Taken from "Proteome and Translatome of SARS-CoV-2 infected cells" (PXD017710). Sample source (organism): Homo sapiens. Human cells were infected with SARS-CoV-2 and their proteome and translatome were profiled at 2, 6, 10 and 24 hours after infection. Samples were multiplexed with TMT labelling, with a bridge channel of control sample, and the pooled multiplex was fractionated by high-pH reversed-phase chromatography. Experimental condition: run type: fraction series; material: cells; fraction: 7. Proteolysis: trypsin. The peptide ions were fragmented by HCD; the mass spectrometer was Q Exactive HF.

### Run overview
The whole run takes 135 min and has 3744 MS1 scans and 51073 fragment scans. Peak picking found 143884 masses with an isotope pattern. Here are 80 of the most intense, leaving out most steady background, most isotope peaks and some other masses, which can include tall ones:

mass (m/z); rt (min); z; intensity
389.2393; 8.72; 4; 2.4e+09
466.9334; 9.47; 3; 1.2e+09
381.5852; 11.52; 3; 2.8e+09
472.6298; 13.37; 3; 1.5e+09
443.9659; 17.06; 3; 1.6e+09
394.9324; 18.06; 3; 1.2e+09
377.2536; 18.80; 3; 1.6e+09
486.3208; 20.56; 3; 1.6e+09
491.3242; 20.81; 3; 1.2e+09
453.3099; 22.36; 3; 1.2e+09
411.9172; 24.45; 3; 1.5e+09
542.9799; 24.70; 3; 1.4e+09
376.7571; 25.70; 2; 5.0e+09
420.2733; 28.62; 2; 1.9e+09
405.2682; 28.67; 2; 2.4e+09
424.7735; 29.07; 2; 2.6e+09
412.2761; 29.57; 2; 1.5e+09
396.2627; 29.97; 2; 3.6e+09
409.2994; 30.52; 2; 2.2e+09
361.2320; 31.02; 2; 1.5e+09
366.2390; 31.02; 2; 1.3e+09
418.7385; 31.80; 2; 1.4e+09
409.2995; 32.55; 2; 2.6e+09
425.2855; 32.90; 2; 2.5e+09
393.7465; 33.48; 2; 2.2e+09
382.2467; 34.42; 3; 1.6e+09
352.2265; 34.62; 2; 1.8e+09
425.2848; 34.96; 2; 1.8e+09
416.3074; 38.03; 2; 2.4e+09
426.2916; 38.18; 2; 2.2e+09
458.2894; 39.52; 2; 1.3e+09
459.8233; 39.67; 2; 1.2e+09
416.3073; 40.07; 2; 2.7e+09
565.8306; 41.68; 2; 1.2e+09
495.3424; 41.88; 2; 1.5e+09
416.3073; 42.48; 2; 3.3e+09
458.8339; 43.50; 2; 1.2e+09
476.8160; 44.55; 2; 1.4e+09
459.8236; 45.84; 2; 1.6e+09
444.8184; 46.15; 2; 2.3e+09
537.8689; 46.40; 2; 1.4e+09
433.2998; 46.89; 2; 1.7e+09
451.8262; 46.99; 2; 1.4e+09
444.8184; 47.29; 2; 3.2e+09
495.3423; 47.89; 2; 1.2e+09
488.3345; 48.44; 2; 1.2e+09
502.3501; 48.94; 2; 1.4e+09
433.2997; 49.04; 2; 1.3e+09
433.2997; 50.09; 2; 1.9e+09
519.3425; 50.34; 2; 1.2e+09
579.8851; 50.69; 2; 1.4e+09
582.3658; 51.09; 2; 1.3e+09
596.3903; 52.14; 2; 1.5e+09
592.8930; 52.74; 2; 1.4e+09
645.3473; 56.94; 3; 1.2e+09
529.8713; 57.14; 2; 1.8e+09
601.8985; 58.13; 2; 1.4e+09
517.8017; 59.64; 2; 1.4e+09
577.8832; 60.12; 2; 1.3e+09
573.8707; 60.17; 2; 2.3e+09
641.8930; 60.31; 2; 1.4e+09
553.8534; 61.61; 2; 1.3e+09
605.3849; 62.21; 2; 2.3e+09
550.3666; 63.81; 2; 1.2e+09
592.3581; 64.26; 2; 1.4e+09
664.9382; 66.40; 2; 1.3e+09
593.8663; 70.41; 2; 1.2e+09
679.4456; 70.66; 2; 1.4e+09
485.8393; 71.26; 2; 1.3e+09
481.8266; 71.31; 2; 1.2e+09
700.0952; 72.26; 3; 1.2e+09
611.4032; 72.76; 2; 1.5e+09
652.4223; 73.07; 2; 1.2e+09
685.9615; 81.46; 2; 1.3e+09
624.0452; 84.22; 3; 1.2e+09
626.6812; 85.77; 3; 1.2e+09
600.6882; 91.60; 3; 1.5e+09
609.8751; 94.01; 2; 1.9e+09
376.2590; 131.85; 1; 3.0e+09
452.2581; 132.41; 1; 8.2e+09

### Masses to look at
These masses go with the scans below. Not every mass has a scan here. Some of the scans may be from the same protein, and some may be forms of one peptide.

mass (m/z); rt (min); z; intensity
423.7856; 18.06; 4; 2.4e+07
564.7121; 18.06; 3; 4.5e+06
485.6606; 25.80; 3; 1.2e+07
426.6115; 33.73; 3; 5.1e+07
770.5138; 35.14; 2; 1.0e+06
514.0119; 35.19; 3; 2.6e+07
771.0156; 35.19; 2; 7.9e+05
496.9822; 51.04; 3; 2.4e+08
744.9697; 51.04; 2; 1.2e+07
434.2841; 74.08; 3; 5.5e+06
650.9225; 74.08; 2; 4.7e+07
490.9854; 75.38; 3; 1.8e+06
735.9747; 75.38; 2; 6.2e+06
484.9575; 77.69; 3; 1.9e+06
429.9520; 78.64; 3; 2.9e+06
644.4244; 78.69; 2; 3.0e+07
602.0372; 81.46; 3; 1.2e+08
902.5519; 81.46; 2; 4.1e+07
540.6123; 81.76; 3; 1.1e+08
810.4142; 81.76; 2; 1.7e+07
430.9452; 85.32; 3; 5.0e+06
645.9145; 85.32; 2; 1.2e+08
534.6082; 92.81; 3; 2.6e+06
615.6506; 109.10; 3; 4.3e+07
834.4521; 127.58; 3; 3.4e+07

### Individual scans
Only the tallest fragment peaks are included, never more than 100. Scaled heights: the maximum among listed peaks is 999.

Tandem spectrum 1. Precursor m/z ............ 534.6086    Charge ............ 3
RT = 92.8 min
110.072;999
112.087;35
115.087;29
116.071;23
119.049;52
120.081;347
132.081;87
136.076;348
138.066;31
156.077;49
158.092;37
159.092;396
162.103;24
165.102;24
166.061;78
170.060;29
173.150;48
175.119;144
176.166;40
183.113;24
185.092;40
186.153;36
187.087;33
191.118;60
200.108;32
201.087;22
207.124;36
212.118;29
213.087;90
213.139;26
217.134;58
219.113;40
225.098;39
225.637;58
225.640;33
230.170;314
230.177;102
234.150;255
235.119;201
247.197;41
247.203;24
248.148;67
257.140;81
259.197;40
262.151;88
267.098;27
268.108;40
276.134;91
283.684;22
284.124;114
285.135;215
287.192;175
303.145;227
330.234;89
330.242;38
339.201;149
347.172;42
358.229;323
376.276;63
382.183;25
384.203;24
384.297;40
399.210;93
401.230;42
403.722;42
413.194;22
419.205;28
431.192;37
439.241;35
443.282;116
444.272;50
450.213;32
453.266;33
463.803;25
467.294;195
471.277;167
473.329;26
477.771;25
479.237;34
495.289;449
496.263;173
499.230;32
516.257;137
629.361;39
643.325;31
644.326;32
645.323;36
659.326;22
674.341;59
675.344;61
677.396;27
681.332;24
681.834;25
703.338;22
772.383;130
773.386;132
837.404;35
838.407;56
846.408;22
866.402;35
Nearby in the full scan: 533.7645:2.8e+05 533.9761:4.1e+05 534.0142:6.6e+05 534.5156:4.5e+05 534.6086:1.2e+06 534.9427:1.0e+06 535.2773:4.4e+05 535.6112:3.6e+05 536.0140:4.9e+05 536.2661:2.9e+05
Peak assignments:
H immonium: 110.072
F immonium: 120.081
whole tag: 230.170
b2^2+: 248.148
internal T(-18.01)EA: 284.124
y2-H2O: 285.135
y2: 303.145
a1: 330.234
b4^2+: 339.201
internal AFQ: 347.172
b1: 358.229
b5^2+: 403.722
internal QFH: 413.194
internal T(-18.01)EAF: 431.192
b6^2+: 439.241
y3: 450.213
a2: 467.294
b2: 495.289
b4: 677.396
Leading candidate: (+229.16)-QHVT(-18.01)EAFQFHF (85%)

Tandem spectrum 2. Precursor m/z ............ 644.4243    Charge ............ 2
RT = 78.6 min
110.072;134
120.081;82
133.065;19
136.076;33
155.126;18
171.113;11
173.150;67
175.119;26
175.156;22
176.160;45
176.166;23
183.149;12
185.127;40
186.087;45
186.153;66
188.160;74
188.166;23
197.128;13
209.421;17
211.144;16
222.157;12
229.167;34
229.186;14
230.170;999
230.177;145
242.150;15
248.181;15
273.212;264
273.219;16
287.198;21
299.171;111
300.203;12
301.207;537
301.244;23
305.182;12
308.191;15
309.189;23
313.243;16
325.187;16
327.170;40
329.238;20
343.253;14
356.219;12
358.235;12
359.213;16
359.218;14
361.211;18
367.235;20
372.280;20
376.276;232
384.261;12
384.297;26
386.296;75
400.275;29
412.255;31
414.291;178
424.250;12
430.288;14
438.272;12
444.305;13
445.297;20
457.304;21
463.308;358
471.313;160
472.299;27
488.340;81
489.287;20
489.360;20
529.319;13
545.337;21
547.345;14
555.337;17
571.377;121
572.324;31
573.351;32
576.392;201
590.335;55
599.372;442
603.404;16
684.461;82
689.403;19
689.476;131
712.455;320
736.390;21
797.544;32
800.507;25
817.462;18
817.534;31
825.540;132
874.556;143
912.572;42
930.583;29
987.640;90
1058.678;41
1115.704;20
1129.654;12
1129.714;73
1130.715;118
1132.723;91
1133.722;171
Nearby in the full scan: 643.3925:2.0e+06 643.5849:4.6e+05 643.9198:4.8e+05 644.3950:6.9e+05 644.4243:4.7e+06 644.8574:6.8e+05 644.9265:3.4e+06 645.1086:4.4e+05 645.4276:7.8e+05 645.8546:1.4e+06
Peak assignments:
internal LG: 171.113
internal GQ: 186.087
whole tag: 230.170
internal QL: 242.150
a1: 273.212
internal LGQ: 299.171
b1: 301.207
y1: 376.276
a2: 386.296
internal LGQL: 412.255
b2: 414.291
y2-H2O: 445.297
y2: 463.308
b3: 471.313
a4: 571.377
y3: 576.392
b4: 599.372
a5: 684.461
y4: 689.476
b5: 712.455
a6: 797.544
y5-NH3: 800.507
y5: 817.534
b6: 825.540
y6: 874.556
b7: 912.572
y7: 987.640
Leading candidate: (+229.16)-ALGQLISK(+229.16) (99%)

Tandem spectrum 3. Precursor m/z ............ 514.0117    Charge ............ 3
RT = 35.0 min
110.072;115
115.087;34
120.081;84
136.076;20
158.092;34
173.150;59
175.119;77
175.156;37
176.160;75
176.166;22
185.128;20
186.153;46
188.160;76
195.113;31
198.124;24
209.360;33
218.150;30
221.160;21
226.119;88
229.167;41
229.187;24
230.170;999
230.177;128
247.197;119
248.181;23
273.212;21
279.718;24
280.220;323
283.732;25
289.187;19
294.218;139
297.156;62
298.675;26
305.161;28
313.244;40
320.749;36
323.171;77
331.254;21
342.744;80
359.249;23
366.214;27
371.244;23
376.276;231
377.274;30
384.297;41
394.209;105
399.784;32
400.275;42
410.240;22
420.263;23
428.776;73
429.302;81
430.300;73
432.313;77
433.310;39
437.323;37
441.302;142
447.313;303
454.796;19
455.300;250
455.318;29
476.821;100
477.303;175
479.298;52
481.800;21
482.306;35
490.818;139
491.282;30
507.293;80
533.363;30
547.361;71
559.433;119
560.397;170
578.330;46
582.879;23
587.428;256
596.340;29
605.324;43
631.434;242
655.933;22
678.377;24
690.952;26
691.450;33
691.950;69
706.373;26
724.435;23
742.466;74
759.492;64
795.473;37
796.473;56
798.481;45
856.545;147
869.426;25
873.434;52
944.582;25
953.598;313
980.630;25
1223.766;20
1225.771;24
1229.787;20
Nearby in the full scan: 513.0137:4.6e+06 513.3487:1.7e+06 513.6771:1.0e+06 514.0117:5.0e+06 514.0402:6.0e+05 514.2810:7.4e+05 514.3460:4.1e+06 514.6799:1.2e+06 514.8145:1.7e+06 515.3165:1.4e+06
Peak assignments:
whole tag: 230.170
b1^2+: 294.218
internal PQA: 297.156
internal PPQ: 323.171
b2^2+: 342.744
y1-NH3: 359.249
y1: 376.276
internal PPQA: 394.209
internal PQAL: 410.240
y6-NH3^2+: 420.263
y6^2+: 428.776
y2-H2O: 429.302
y2: 447.313
b4^2+: 455.300
y7^2+: 477.303
b5-NH3^2+: 482.306
b5^2+: 490.818
internal PPQAL: 507.293
b6^2+: 547.361
a1: 559.433
y3: 560.397
internal PPQALA: 578.330
b7^2+: 582.879
b1: 587.428
y4: 631.434
y5-NH3: 742.466
y5: 759.492
y6: 856.545
y7: 953.598
b5: 980.630
Leading candidate: (+229.16)-K(+229.16)PPQALAK(+229.16) (99%)

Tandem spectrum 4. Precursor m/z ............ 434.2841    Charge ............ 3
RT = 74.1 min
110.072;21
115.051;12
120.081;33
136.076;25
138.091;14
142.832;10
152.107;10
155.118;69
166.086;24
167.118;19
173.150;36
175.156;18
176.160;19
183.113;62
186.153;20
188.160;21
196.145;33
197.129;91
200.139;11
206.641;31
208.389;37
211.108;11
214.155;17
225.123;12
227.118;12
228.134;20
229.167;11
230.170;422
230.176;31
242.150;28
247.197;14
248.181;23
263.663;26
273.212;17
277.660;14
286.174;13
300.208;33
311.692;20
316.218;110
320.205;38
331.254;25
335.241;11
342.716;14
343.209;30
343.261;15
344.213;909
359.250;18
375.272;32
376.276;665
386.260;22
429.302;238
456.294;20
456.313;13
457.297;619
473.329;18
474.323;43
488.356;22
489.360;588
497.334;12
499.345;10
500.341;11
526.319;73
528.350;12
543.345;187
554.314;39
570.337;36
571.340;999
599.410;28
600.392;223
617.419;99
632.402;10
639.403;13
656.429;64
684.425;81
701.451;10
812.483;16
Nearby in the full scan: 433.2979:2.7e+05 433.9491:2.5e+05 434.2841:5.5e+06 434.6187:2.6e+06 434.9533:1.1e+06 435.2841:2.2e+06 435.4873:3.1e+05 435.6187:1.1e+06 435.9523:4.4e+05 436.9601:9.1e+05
Peak assignments:
internal LN-CO: 200.139
internal IQ-CO: 214.155
internal LN: 228.134
whole tag: 230.170
internal IQ: 242.150
a1: 316.218
b1: 344.213
y1-NH3: 359.250
y1: 376.276
a2: 429.302
b2: 457.297
y2: 489.360
a3: 543.345
b3-NH3: 554.314
b3: 571.340
y3-H2O: 599.410
y3-NH3: 600.392
y3: 617.419
a4: 656.429
b4: 684.425
b5: 812.483
Leading candidate: (+229.16)-NLNIQLK(+229.16) (99%)

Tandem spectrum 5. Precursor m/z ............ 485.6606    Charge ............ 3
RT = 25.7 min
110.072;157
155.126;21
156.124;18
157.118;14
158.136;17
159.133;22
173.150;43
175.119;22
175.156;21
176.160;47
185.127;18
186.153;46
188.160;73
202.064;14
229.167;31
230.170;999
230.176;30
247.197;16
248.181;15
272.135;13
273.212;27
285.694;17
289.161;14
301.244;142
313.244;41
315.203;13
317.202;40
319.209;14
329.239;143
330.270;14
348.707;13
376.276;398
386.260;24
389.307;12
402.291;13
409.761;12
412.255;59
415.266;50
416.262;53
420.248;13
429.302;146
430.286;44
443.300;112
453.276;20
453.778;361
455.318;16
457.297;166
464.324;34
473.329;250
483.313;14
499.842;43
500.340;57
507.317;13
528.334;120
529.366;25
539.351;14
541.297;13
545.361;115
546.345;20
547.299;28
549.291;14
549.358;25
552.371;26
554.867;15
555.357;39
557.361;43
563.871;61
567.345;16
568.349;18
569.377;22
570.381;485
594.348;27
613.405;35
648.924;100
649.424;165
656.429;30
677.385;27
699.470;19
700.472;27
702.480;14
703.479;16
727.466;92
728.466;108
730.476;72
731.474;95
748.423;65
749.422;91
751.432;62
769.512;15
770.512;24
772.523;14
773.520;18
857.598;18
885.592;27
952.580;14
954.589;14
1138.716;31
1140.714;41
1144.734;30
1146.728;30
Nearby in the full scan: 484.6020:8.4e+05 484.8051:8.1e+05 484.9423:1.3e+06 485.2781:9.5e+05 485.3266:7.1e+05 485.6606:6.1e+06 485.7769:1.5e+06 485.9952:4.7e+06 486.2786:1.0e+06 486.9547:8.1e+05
Peak assignments:
whole tag: 230.170
y3^2+: 285.694
a1: 301.244
b1: 329.239
y1: 376.276
a2: 429.302
b4^2+: 443.300
y2-H2O: 455.318
b2: 457.297
y4^2+: 464.324
y2: 473.329
b5-NH3^2+: 483.313
y5^2+: 499.842
a3: 500.340
b3: 528.334
y3-H2O: 552.371
y6-NH3^2+: 555.357
internal QAK(+229.16): 557.361
y6^2+: 563.871
y3: 570.381
a4: 857.598
b4: 885.592
Leading candidate: (+229.16)-VQAK(+229.16)PPK(+229.16) (99%)

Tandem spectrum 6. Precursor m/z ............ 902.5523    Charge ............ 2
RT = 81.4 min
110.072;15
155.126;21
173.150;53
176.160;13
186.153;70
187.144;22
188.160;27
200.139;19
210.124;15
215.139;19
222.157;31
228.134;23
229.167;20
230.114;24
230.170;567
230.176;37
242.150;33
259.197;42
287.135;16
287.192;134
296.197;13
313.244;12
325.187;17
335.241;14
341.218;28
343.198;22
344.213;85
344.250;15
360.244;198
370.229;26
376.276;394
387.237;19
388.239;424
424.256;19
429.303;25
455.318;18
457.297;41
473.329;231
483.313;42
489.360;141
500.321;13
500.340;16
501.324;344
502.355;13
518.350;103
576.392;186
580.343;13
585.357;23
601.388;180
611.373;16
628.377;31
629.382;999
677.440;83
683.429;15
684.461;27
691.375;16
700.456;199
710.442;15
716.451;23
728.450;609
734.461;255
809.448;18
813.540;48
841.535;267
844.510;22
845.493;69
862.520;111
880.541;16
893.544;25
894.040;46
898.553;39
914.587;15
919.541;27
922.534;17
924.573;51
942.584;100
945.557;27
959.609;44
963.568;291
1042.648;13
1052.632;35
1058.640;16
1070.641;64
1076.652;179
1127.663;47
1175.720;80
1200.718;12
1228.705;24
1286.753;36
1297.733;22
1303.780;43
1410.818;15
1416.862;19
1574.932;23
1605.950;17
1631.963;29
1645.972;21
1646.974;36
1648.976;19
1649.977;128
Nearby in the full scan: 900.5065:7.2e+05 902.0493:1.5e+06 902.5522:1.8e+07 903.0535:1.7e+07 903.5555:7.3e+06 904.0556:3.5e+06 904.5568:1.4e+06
Peak assignments:
internal TI-CO: 187.144
internal QV-CO: 200.139
internal TI: 215.139
internal QV: 228.134
internal TQ: 230.114
whole tag: 230.170
internal IQ: 242.150
a1: 259.197
internal TQG: 287.135
b1: 287.192
internal TIQ-H2O: 325.187
internal IQV: 341.218
internal TIQ: 343.198
a2: 360.244
b2-H2O: 370.229
y1: 376.276
b2: 388.239
a3: 473.329
b3-H2O: 483.313
y2: 489.360
b3: 501.324
y3: 576.392
a4: 601.388
b4-H2O: 611.373
b4: 629.382
y4: 677.440
a5: 700.456
b5-H2O: 710.442
y5-H2O: 716.451
b5: 728.450
y5: 734.461
a6: 813.540
b6: 841.535
y6-H2O: 844.510
y6-NH3: 845.493
y6: 862.520
prec-H2O^2+: 893.544
prec-NH3^2+: 894.040
a7: 914.587
b7-H2O: 924.573
b7: 942.584
y7-H2O: 945.557
y7: 963.568
a8: 1042.648
b8-H2O: 1052.632
y8-H2O: 1058.640
b8: 1070.641
y8: 1076.652
b9: 1127.663
y9: 1175.720
a10: 1200.718
b10: 1228.705
y10-NH3: 1286.753
b11-H2O: 1297.733
y10: 1303.780
b12-H2O: 1410.818
y11: 1416.862
Leading candidate: (+229.16)-GTIQVITQGTSLK(+229.16) (99%)

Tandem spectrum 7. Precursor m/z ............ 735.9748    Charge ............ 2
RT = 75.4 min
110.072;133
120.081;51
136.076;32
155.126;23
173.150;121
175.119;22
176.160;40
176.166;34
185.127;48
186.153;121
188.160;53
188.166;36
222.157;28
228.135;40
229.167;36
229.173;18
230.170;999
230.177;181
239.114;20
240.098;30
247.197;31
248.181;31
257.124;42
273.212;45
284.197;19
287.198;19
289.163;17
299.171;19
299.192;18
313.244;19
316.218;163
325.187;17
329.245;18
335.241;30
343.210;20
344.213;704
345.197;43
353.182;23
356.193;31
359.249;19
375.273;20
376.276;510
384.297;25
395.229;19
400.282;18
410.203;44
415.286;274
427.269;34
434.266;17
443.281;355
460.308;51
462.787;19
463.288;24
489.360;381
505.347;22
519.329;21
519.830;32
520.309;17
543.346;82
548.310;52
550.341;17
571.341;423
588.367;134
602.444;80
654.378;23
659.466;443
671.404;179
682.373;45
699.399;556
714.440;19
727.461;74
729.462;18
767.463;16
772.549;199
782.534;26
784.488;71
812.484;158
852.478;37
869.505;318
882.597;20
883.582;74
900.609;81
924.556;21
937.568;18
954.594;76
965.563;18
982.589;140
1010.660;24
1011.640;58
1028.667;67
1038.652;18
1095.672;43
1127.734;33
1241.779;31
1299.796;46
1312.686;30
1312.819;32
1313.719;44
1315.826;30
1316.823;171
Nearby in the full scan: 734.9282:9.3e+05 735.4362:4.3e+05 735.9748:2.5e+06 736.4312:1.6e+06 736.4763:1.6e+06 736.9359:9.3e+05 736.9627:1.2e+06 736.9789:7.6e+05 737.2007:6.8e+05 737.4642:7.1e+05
Peak assignments:
internal VQ: 228.135
whole tag: 230.170
internal QQ: 257.124
internal IGI: 284.197
internal QIG: 299.171
a1: 316.218
b1: 344.213
internal VQQ: 356.193
y1-NH3: 359.249
y1: 376.276
a2: 415.286
b2: 443.281
y2: 489.360
a3: 543.346
b3: 571.341
y3: 602.444
y4: 659.466
a4: 671.404
b4-NH3: 682.373
b4: 699.399
prec-NH3^2+: 727.461
y5: 772.549
a5: 784.488
b5: 812.484
b6-NH3: 852.478
b6: 869.505
y6-NH3: 883.582
y6: 900.609
a7: 954.594
b7-NH3: 965.563
b7: 982.589
y7-NH3: 1011.640
y7: 1028.667
b8: 1095.672
y8: 1127.734
Leading candidate: (+229.16)-NVQQIGILK(+229.16) (99%)

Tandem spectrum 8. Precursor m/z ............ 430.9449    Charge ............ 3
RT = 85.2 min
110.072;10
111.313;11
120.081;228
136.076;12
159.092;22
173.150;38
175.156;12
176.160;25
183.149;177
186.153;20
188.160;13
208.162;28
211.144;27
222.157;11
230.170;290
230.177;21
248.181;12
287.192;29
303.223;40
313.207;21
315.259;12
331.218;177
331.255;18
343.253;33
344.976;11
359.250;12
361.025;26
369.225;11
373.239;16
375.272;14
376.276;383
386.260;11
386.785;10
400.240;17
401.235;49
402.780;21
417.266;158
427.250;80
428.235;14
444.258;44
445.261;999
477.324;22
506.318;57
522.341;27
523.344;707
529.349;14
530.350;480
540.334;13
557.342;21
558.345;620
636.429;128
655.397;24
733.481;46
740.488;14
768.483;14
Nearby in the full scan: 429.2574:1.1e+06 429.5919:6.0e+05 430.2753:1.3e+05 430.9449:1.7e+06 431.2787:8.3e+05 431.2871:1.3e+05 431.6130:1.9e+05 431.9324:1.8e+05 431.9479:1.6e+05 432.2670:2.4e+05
Peak assignments:
F immonium: 120.081
internal LP-CO: 183.149
internal LP: 211.144
whole tag: 230.170
a1: 303.223
b1: 331.218
y1-NH3: 359.250
y1: 376.276
a2: 417.266
b2-H2O: 427.250
b2-NH3: 428.235
b2: 445.261
y2-NH3: 506.318
y2: 523.344
a3: 530.350
b3-H2O: 540.334
b3: 558.345
y3: 636.429
b4: 655.397
y4: 733.481
a5: 740.488
b5: 768.483
Leading candidate: (+229.16)-TNLPIFK(+229.16) (99%)

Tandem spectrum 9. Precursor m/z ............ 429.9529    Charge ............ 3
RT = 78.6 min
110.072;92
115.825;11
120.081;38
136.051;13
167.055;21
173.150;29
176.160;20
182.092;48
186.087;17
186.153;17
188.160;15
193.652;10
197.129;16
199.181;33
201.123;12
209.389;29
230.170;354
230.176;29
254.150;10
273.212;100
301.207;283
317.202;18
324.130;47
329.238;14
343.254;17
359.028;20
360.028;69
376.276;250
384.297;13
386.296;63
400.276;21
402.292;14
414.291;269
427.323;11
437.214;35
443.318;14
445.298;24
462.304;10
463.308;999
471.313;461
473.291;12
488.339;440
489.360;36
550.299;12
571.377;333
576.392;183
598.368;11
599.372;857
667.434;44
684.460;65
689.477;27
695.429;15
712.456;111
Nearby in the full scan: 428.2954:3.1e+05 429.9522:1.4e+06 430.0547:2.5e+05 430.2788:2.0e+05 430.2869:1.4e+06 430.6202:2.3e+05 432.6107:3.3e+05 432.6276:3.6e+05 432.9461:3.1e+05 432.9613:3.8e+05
The same neutral mass as scan 2, in a different charge state and at about the same time. Shared peaks include scan 2's b2, b3, b4, b5, y1, y2, y3 and y4.
Peak assignments:
internal GQ: 186.087
internal IS: 201.123
whole tag: 230.170
a1: 273.212
b1: 301.207
y1: 376.276
a2: 386.296
b2: 414.291
a3: 443.318
y2-H2O: 445.298
y2: 463.308
b3: 471.313
a4: 571.377
y3: 576.392
b4: 599.372
a5: 684.460
y4: 689.477
b5-NH3: 695.429
b5: 712.456
Leading candidate: (+229.16)-ALGQLISK(+229.16) (99%)

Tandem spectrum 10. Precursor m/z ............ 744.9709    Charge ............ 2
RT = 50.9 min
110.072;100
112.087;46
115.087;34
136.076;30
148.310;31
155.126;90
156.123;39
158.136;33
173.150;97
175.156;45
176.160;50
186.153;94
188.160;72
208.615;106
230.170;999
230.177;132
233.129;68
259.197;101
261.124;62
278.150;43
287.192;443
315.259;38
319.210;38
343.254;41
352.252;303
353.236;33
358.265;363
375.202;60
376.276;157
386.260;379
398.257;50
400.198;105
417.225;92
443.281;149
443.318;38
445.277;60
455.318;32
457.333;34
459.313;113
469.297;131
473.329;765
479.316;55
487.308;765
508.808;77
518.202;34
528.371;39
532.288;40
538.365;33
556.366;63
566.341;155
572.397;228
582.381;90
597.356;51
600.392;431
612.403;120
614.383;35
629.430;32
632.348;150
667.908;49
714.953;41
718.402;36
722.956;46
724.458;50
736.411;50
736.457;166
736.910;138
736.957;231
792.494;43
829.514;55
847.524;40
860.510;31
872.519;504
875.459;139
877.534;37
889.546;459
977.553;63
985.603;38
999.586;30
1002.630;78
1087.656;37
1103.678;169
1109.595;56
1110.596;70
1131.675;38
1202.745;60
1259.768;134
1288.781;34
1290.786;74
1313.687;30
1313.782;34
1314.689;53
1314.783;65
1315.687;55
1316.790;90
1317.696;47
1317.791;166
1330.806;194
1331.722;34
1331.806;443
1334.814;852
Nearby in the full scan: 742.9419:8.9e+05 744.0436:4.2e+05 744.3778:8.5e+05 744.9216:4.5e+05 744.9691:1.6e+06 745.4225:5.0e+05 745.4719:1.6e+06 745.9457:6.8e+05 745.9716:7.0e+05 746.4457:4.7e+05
Peak assignments:
R-NH3 immonium: 112.087
Y immonium: 136.076
whole tag: 230.170
internal PY-CO: 233.129
a1: 259.197
internal PY: 261.124
b1: 287.192
a2: 358.265
y1: 376.276
b2: 386.260
internal PYR: 417.225
y5^2+: 445.277
y2-H2O: 455.318
a3: 459.313
b3-H2O: 469.297
y2: 473.329
b3: 487.308
b7^2+: 508.808
a4: 572.397
b4-H2O: 582.381
b4: 600.392
y3-NH3: 612.403
y3: 629.430
prec-NH3^2+: 736.457
prec-NH3^2+ 13C: 736.957
y4: 792.494
b6: 860.510
y5-NH3: 872.519
y5: 889.546
y6-NH3: 985.603
b7-NH3: 999.586
y6: 1002.630
y7: 1103.678
y8: 1202.745
Leading candidate: (+229.16)-GVTIPYRPK(+229.16) (99%)

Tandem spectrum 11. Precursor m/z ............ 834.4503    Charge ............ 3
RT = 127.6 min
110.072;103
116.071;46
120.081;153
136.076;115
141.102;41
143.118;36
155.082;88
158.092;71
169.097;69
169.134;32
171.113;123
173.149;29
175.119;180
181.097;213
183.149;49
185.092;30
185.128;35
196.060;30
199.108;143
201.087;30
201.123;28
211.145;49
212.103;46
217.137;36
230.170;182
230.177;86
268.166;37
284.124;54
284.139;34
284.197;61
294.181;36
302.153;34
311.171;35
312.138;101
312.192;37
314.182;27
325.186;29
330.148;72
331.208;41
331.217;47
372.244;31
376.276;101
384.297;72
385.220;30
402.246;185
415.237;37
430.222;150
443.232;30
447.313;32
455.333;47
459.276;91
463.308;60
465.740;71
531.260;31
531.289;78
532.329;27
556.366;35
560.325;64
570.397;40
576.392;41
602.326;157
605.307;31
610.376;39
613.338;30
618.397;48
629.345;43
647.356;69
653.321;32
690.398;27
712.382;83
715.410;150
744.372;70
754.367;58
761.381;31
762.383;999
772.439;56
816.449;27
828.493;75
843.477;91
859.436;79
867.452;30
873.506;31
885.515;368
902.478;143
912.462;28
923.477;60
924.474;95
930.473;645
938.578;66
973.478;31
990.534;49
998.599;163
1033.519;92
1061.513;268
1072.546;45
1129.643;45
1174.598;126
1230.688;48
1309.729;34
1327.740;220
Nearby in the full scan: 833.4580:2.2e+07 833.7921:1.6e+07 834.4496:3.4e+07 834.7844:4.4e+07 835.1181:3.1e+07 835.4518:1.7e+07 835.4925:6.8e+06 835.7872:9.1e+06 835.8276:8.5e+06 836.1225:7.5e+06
Peak assignments:
internal PA-CO: 141.102
internal IG-CO: 143.118
y1-NH3: 158.092
internal PA: 169.097
internal IG: 171.113
y1: 175.119
internal PT-H2O: 181.097
internal LP-CO: 183.149
internal LA: 185.128
internal PT: 199.108
internal AE: 201.087
internal LP: 211.145
whole tag: 230.170
internal DPA: 284.124
internal IGL: 284.197
internal LPT-H2O: 294.181
internal MIG: 302.153
internal PTM-H2O: 312.138
internal LPT: 312.192
y3-NH3: 314.182
internal PTM: 330.148
y3: 331.208
b1: 331.217
y4-NH3: 385.220
y4: 402.246
internal MIGL: 415.237
internal MLPT: 443.232
b2: 459.276
y5: 531.289
a3: 532.329
b3: 560.325
y6: 602.326
internal PTMIGL: 613.338
b4-H2O: 629.345
b4: 647.356
y7: 715.410
b5-H2O: 744.372
b5: 762.383
y8: 828.493
b6: 859.436
y9: 885.515
a7: 902.478
b7-H2O: 912.462
b7: 930.473
y10: 998.599
a8: 1033.519
b8: 1061.513
y11: 1129.643
b9: 1174.598
y12: 1230.688
y13-H2O: 1309.729
y13: 1327.740
Leading candidate: (+229.16)-TQTSDPAMLPTMIGLLAEAGVR (99%)

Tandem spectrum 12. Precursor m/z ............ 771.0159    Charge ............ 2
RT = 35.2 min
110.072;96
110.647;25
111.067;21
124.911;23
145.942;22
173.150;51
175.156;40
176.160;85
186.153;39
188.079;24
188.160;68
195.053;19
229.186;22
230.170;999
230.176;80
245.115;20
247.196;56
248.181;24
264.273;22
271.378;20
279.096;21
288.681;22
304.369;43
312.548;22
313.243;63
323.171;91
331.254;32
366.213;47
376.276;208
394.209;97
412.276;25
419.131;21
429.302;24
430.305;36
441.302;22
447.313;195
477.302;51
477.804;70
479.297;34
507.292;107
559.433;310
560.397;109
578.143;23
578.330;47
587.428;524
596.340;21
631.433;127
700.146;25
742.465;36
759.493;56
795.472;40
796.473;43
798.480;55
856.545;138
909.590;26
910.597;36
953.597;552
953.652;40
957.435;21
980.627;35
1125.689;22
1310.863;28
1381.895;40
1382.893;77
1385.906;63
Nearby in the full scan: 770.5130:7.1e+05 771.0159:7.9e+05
Peak assignments:
whole tag: 230.170
internal PPQ: 323.171
y1: 376.276
internal PPQA: 394.209
y2-H2O: 429.302
y2: 447.313
y7^2+: 477.302
y7^2+ 13C: 477.804
internal PPQAL: 507.292
a1: 559.433
y3: 560.397
internal PPQALA: 578.330
b1: 587.428
y4: 631.433
y5-NH3: 742.465
y5: 759.493
y6: 856.545
b4: 909.590
b4 13C: 910.597
y7: 953.597
b5: 980.627
Leading candidate: (+229.16)-K(+229.16)PPQALAK(+229.16) at M+1 (99%)

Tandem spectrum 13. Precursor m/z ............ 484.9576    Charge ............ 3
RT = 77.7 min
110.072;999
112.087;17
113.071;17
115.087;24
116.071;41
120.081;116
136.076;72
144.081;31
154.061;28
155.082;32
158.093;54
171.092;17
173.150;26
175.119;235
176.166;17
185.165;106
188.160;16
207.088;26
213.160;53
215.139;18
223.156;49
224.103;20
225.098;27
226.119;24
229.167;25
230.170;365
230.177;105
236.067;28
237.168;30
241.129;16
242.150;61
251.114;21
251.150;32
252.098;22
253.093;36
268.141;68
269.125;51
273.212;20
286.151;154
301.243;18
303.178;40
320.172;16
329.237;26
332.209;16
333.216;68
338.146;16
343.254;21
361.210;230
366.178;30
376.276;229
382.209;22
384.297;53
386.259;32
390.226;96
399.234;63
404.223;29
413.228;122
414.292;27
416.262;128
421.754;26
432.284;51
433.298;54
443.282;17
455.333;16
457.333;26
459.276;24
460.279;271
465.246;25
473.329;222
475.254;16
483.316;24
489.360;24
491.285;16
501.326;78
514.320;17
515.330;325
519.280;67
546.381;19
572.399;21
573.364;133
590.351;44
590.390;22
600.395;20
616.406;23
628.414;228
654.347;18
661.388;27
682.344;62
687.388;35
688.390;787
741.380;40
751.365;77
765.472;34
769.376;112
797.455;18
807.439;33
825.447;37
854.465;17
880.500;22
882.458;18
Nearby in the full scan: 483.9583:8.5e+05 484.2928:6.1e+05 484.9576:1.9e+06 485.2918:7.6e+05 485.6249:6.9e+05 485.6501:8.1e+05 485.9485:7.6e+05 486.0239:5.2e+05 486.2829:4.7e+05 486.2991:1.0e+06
Peak assignments:
H immonium: 110.072
R-NH3 immonium: 112.087
y1-NH3: 158.093
y1: 175.119
internal VL-CO: 185.165
internal VL: 213.160
internal HL-CO: 223.156
internal DH-CO: 225.098
whole tag: 230.170
internal IQ: 242.150
internal HL: 251.150
internal DH: 253.093
y2-NH3: 286.151
y2: 303.178
a1: 333.216
b1: 361.210
internal LDH: 366.178
y3-NH3: 399.234
b5-H2O^2+: 404.223
b5^2+: 413.228
y3: 416.262
a2: 432.284
b2: 460.279
internal VLDH: 465.246
y4: 515.330
b3: 573.364
y5: 628.414
b4: 688.390
y6: 765.472
a5: 797.455
b5-H2O: 807.439
b5: 825.447
y7: 880.500
Leading candidate: (+229.16)-MVLDHLVIQR (99%)

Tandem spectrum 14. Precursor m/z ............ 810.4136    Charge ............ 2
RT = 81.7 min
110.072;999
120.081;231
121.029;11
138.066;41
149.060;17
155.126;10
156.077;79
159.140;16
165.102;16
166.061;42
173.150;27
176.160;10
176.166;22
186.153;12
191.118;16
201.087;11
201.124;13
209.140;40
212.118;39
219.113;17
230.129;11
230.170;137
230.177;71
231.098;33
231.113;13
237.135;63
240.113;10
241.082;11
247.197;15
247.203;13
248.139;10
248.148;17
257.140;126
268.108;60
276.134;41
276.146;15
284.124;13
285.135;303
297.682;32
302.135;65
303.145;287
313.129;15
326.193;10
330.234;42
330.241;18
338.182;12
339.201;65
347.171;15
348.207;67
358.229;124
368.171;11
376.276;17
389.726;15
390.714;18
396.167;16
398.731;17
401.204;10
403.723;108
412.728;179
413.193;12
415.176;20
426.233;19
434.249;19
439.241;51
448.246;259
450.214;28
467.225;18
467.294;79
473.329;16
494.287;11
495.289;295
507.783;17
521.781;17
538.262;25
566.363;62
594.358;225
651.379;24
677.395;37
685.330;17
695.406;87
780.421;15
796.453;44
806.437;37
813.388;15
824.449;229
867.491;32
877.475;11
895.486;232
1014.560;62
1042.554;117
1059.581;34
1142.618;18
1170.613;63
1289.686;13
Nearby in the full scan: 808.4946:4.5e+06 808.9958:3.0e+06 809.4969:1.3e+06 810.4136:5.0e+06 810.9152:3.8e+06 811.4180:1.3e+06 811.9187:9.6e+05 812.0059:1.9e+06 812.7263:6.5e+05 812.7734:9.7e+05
Relative to scan 1, this peptide measures about 18.01 Da heavier. Shared peaks include that scan's b1, b2, y2 and y3. Shifted by that mass, divided by the ion's charge: that scan's b4 to 695.406, b5^2+ to 412.728, b6^2+ to 448.246.
Peak assignments:
H immonium: 110.072
F immonium: 120.081
internal AF-CO: 191.118
internal EA: 201.087
internal VT: 201.124
internal HV-CO: 209.140
internal AF: 219.113
whole tag: 230.170
internal TE: 231.098
internal HV: 237.135
internal FQ-CO: 248.139
internal FQ: 276.134
internal TEA-H2O: 284.124
y2-H2O: 285.135
internal TEA: 302.135
y2: 303.145
a1: 330.234
internal HVT: 338.182
internal AFQ: 347.171
b1: 358.229
internal VTEA: 401.204
b5-H2O^2+: 403.723
b5^2+: 412.728
internal QFH: 413.193
b6-H2O^2+: 439.241
b6^2+: 448.246
y3: 450.214
internal HVTE: 467.225
a2: 467.294
b2: 495.289
b7^2+: 521.781
a3: 566.363
b3: 594.358
b4-H2O: 677.395
b4: 695.406
a5: 796.453
b5-H2O: 806.437
b5: 824.449
a6: 867.491
b6-H2O: 877.475
b6: 895.486
a7: 1014.560
b7: 1042.554
a8: 1142.618
b8: 1170.613
Leading candidate: (+229.16)-QHVTEAFQFHF (99%)

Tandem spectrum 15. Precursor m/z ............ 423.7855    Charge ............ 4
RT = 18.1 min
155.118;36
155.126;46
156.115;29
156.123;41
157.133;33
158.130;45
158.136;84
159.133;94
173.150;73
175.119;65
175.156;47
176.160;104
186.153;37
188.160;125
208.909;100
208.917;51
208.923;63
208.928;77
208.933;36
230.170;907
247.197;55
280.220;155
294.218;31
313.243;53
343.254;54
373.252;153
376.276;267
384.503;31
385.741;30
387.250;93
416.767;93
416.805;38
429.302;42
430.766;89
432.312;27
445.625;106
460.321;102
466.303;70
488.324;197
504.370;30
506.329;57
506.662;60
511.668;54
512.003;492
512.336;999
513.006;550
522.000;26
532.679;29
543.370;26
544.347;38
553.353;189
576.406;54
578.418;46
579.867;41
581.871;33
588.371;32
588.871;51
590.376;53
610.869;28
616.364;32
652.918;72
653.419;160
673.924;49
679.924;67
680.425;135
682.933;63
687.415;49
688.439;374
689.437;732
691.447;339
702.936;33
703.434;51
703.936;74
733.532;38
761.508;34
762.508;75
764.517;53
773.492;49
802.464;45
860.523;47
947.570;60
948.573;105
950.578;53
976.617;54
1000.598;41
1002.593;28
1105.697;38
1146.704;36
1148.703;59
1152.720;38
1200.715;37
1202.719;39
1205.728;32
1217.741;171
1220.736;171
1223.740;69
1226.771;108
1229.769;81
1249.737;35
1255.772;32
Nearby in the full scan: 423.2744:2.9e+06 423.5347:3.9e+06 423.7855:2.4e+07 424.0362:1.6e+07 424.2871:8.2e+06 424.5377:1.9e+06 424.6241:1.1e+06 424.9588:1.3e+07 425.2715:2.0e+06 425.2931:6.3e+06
Peak assignments:
whole tag: 230.170
b1^2+: 294.218
y1: 376.276
b3^2+: 387.250
y3^2+: 416.805
b4^2+: 430.766
y4^2+: 460.321
y6-H2O^2+: 544.347
y6^2+: 553.353
y2: 733.532
b3: 773.492
b4: 860.523
y6: 1105.697
Leading candidate: (+229.16)-K(+229.16)GESVK(+229.16)K(+229.16) (90%)

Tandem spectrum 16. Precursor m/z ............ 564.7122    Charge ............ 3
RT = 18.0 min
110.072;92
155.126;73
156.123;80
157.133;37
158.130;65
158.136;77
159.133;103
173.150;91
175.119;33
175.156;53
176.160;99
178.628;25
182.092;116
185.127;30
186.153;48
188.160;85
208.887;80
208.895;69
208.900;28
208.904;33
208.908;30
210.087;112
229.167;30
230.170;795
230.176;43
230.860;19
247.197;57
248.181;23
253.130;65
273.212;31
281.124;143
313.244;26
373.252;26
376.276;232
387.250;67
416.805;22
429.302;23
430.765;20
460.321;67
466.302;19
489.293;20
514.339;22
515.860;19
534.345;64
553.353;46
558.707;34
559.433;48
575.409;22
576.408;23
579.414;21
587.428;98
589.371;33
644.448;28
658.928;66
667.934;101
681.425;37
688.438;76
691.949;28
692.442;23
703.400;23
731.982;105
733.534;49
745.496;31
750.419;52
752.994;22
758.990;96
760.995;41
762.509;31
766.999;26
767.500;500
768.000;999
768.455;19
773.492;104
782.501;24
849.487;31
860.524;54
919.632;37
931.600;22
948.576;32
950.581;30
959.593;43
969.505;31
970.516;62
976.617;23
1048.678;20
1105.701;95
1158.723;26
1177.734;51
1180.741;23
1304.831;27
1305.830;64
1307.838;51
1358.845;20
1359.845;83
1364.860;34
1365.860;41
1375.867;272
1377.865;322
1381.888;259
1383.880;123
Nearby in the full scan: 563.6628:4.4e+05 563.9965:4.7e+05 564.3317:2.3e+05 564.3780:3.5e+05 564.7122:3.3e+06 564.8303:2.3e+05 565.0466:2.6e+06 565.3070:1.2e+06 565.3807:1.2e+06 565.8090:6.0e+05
The same neutral mass as scan 15, in a different charge state and at about the same time. Recurring here: scan 15's b4, b4^2+, y1, y2, y3^2+, y4^2+, y6 and y6^2+.
Peak assignments:
whole tag: 230.170
y1: 376.276
b3^2+: 387.250
y3^2+: 416.805
b4^2+: 430.765
y4^2+: 460.321
y6^2+: 553.353
prec-H2O^3+: 558.707
a1: 559.433
b1: 587.428
b2: 644.448
b6^2+: 658.928
y2: 733.534
a3: 745.496
b3: 773.492
b4: 860.524
y4: 919.632
a5: 931.600
b5: 959.593
y5: 1048.678
y6: 1105.701
Leading candidate: (+229.16)-K(+229.16)GESVK(+229.16)K(+229.16) (90%)

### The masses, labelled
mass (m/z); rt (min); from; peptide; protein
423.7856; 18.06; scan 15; (+229.16)-K(+229.16)GESVK(+229.16)K(+229.16); PCBP2
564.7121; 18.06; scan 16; (+229.16)-K(+229.16)GESVK(+229.16)K(+229.16); PCBP2
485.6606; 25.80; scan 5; (+229.16)-VQAK(+229.16)PPK(+229.16); CHD1
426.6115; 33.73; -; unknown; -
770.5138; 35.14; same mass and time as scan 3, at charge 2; (+229.16)-K(+229.16)PPQALAK(+229.16); RTKN
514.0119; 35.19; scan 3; (+229.16)-K(+229.16)PPQALAK(+229.16); RTKN
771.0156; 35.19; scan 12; (+229.16)-K(+229.16)PPQALAK(+229.16) at M+1; RTKN
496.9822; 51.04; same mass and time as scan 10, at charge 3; (+229.16)-GVTIPYRPK(+229.16); PCBP2
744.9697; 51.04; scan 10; (+229.16)-GVTIPYRPK(+229.16); PCBP2
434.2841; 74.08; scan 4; (+229.16)-NLNIQLK(+229.16); PIGT
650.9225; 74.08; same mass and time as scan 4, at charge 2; (+229.16)-NLNIQLK(+229.16); PIGT
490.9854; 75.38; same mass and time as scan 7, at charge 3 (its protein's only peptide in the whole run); (+229.16)-NVQQIGILK(+229.16); POLRMT (rests on one peptide)
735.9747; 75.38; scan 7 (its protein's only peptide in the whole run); (+229.16)-NVQQIGILK(+229.16); POLRMT (rests on one peptide)
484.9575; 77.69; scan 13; (+229.16)-MVLDHLVIQR; CHD1 (or a close relative)
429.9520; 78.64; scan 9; (+229.16)-ALGQLISK(+229.16); PIGT
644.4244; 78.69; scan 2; (+229.16)-ALGQLISK(+229.16); PIGT
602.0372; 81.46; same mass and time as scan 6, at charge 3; (+229.16)-GTIQVITQGTSLK(+229.16); PHGDH
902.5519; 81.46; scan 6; (+229.16)-GTIQVITQGTSLK(+229.16); PHGDH
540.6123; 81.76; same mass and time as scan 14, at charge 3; (+229.16)-QHVTEAFQFHF; PHGDH
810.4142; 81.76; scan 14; (+229.16)-QHVTEAFQFHF; PHGDH
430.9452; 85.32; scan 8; (+229.16)-TNLPIFK(+229.16); SNX3 (or a close relative)
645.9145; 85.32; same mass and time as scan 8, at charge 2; (+229.16)-TNLPIFK(+229.16); SNX3 (or a close relative)
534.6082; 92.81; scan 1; (+229.16)-QHVT(-18.01)EAFQFHF; PHGDH
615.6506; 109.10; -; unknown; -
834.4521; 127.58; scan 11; (+229.16)-TQTSDPAMLPTMIGLLAEAGVR; PHGDH

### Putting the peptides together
- Scans 1, 6, 11 and 14: 3 peptides of D-3-phosphoglycerate dehydrogenase (PHGDH, O43175). These scans cover residues 352-364, 470-491 and 523-533 of its 533 residues.
- Scans 2, 4 and 9: 2 peptides of GPI-anchor transamidase component PIGT (PIGT, Q969N2). These scans cover residues 72-79 and 331-337 of its 578 residues.
- Scans 5 and 13: 2 peptides of Chromodomain-helicase-DNA-binding protein 1 (CHD1, O14646). These scans cover residues 74-80 and 930-939 of its 1710 residues. 1 of the peptides could also come from a close relative.
- Scans 10, 15 and 16: 2 peptides of Poly(rC)-binding protein 2 (PCBP2, Q15366). These scans cover residues 32-38 and 177-185 of its 365 residues.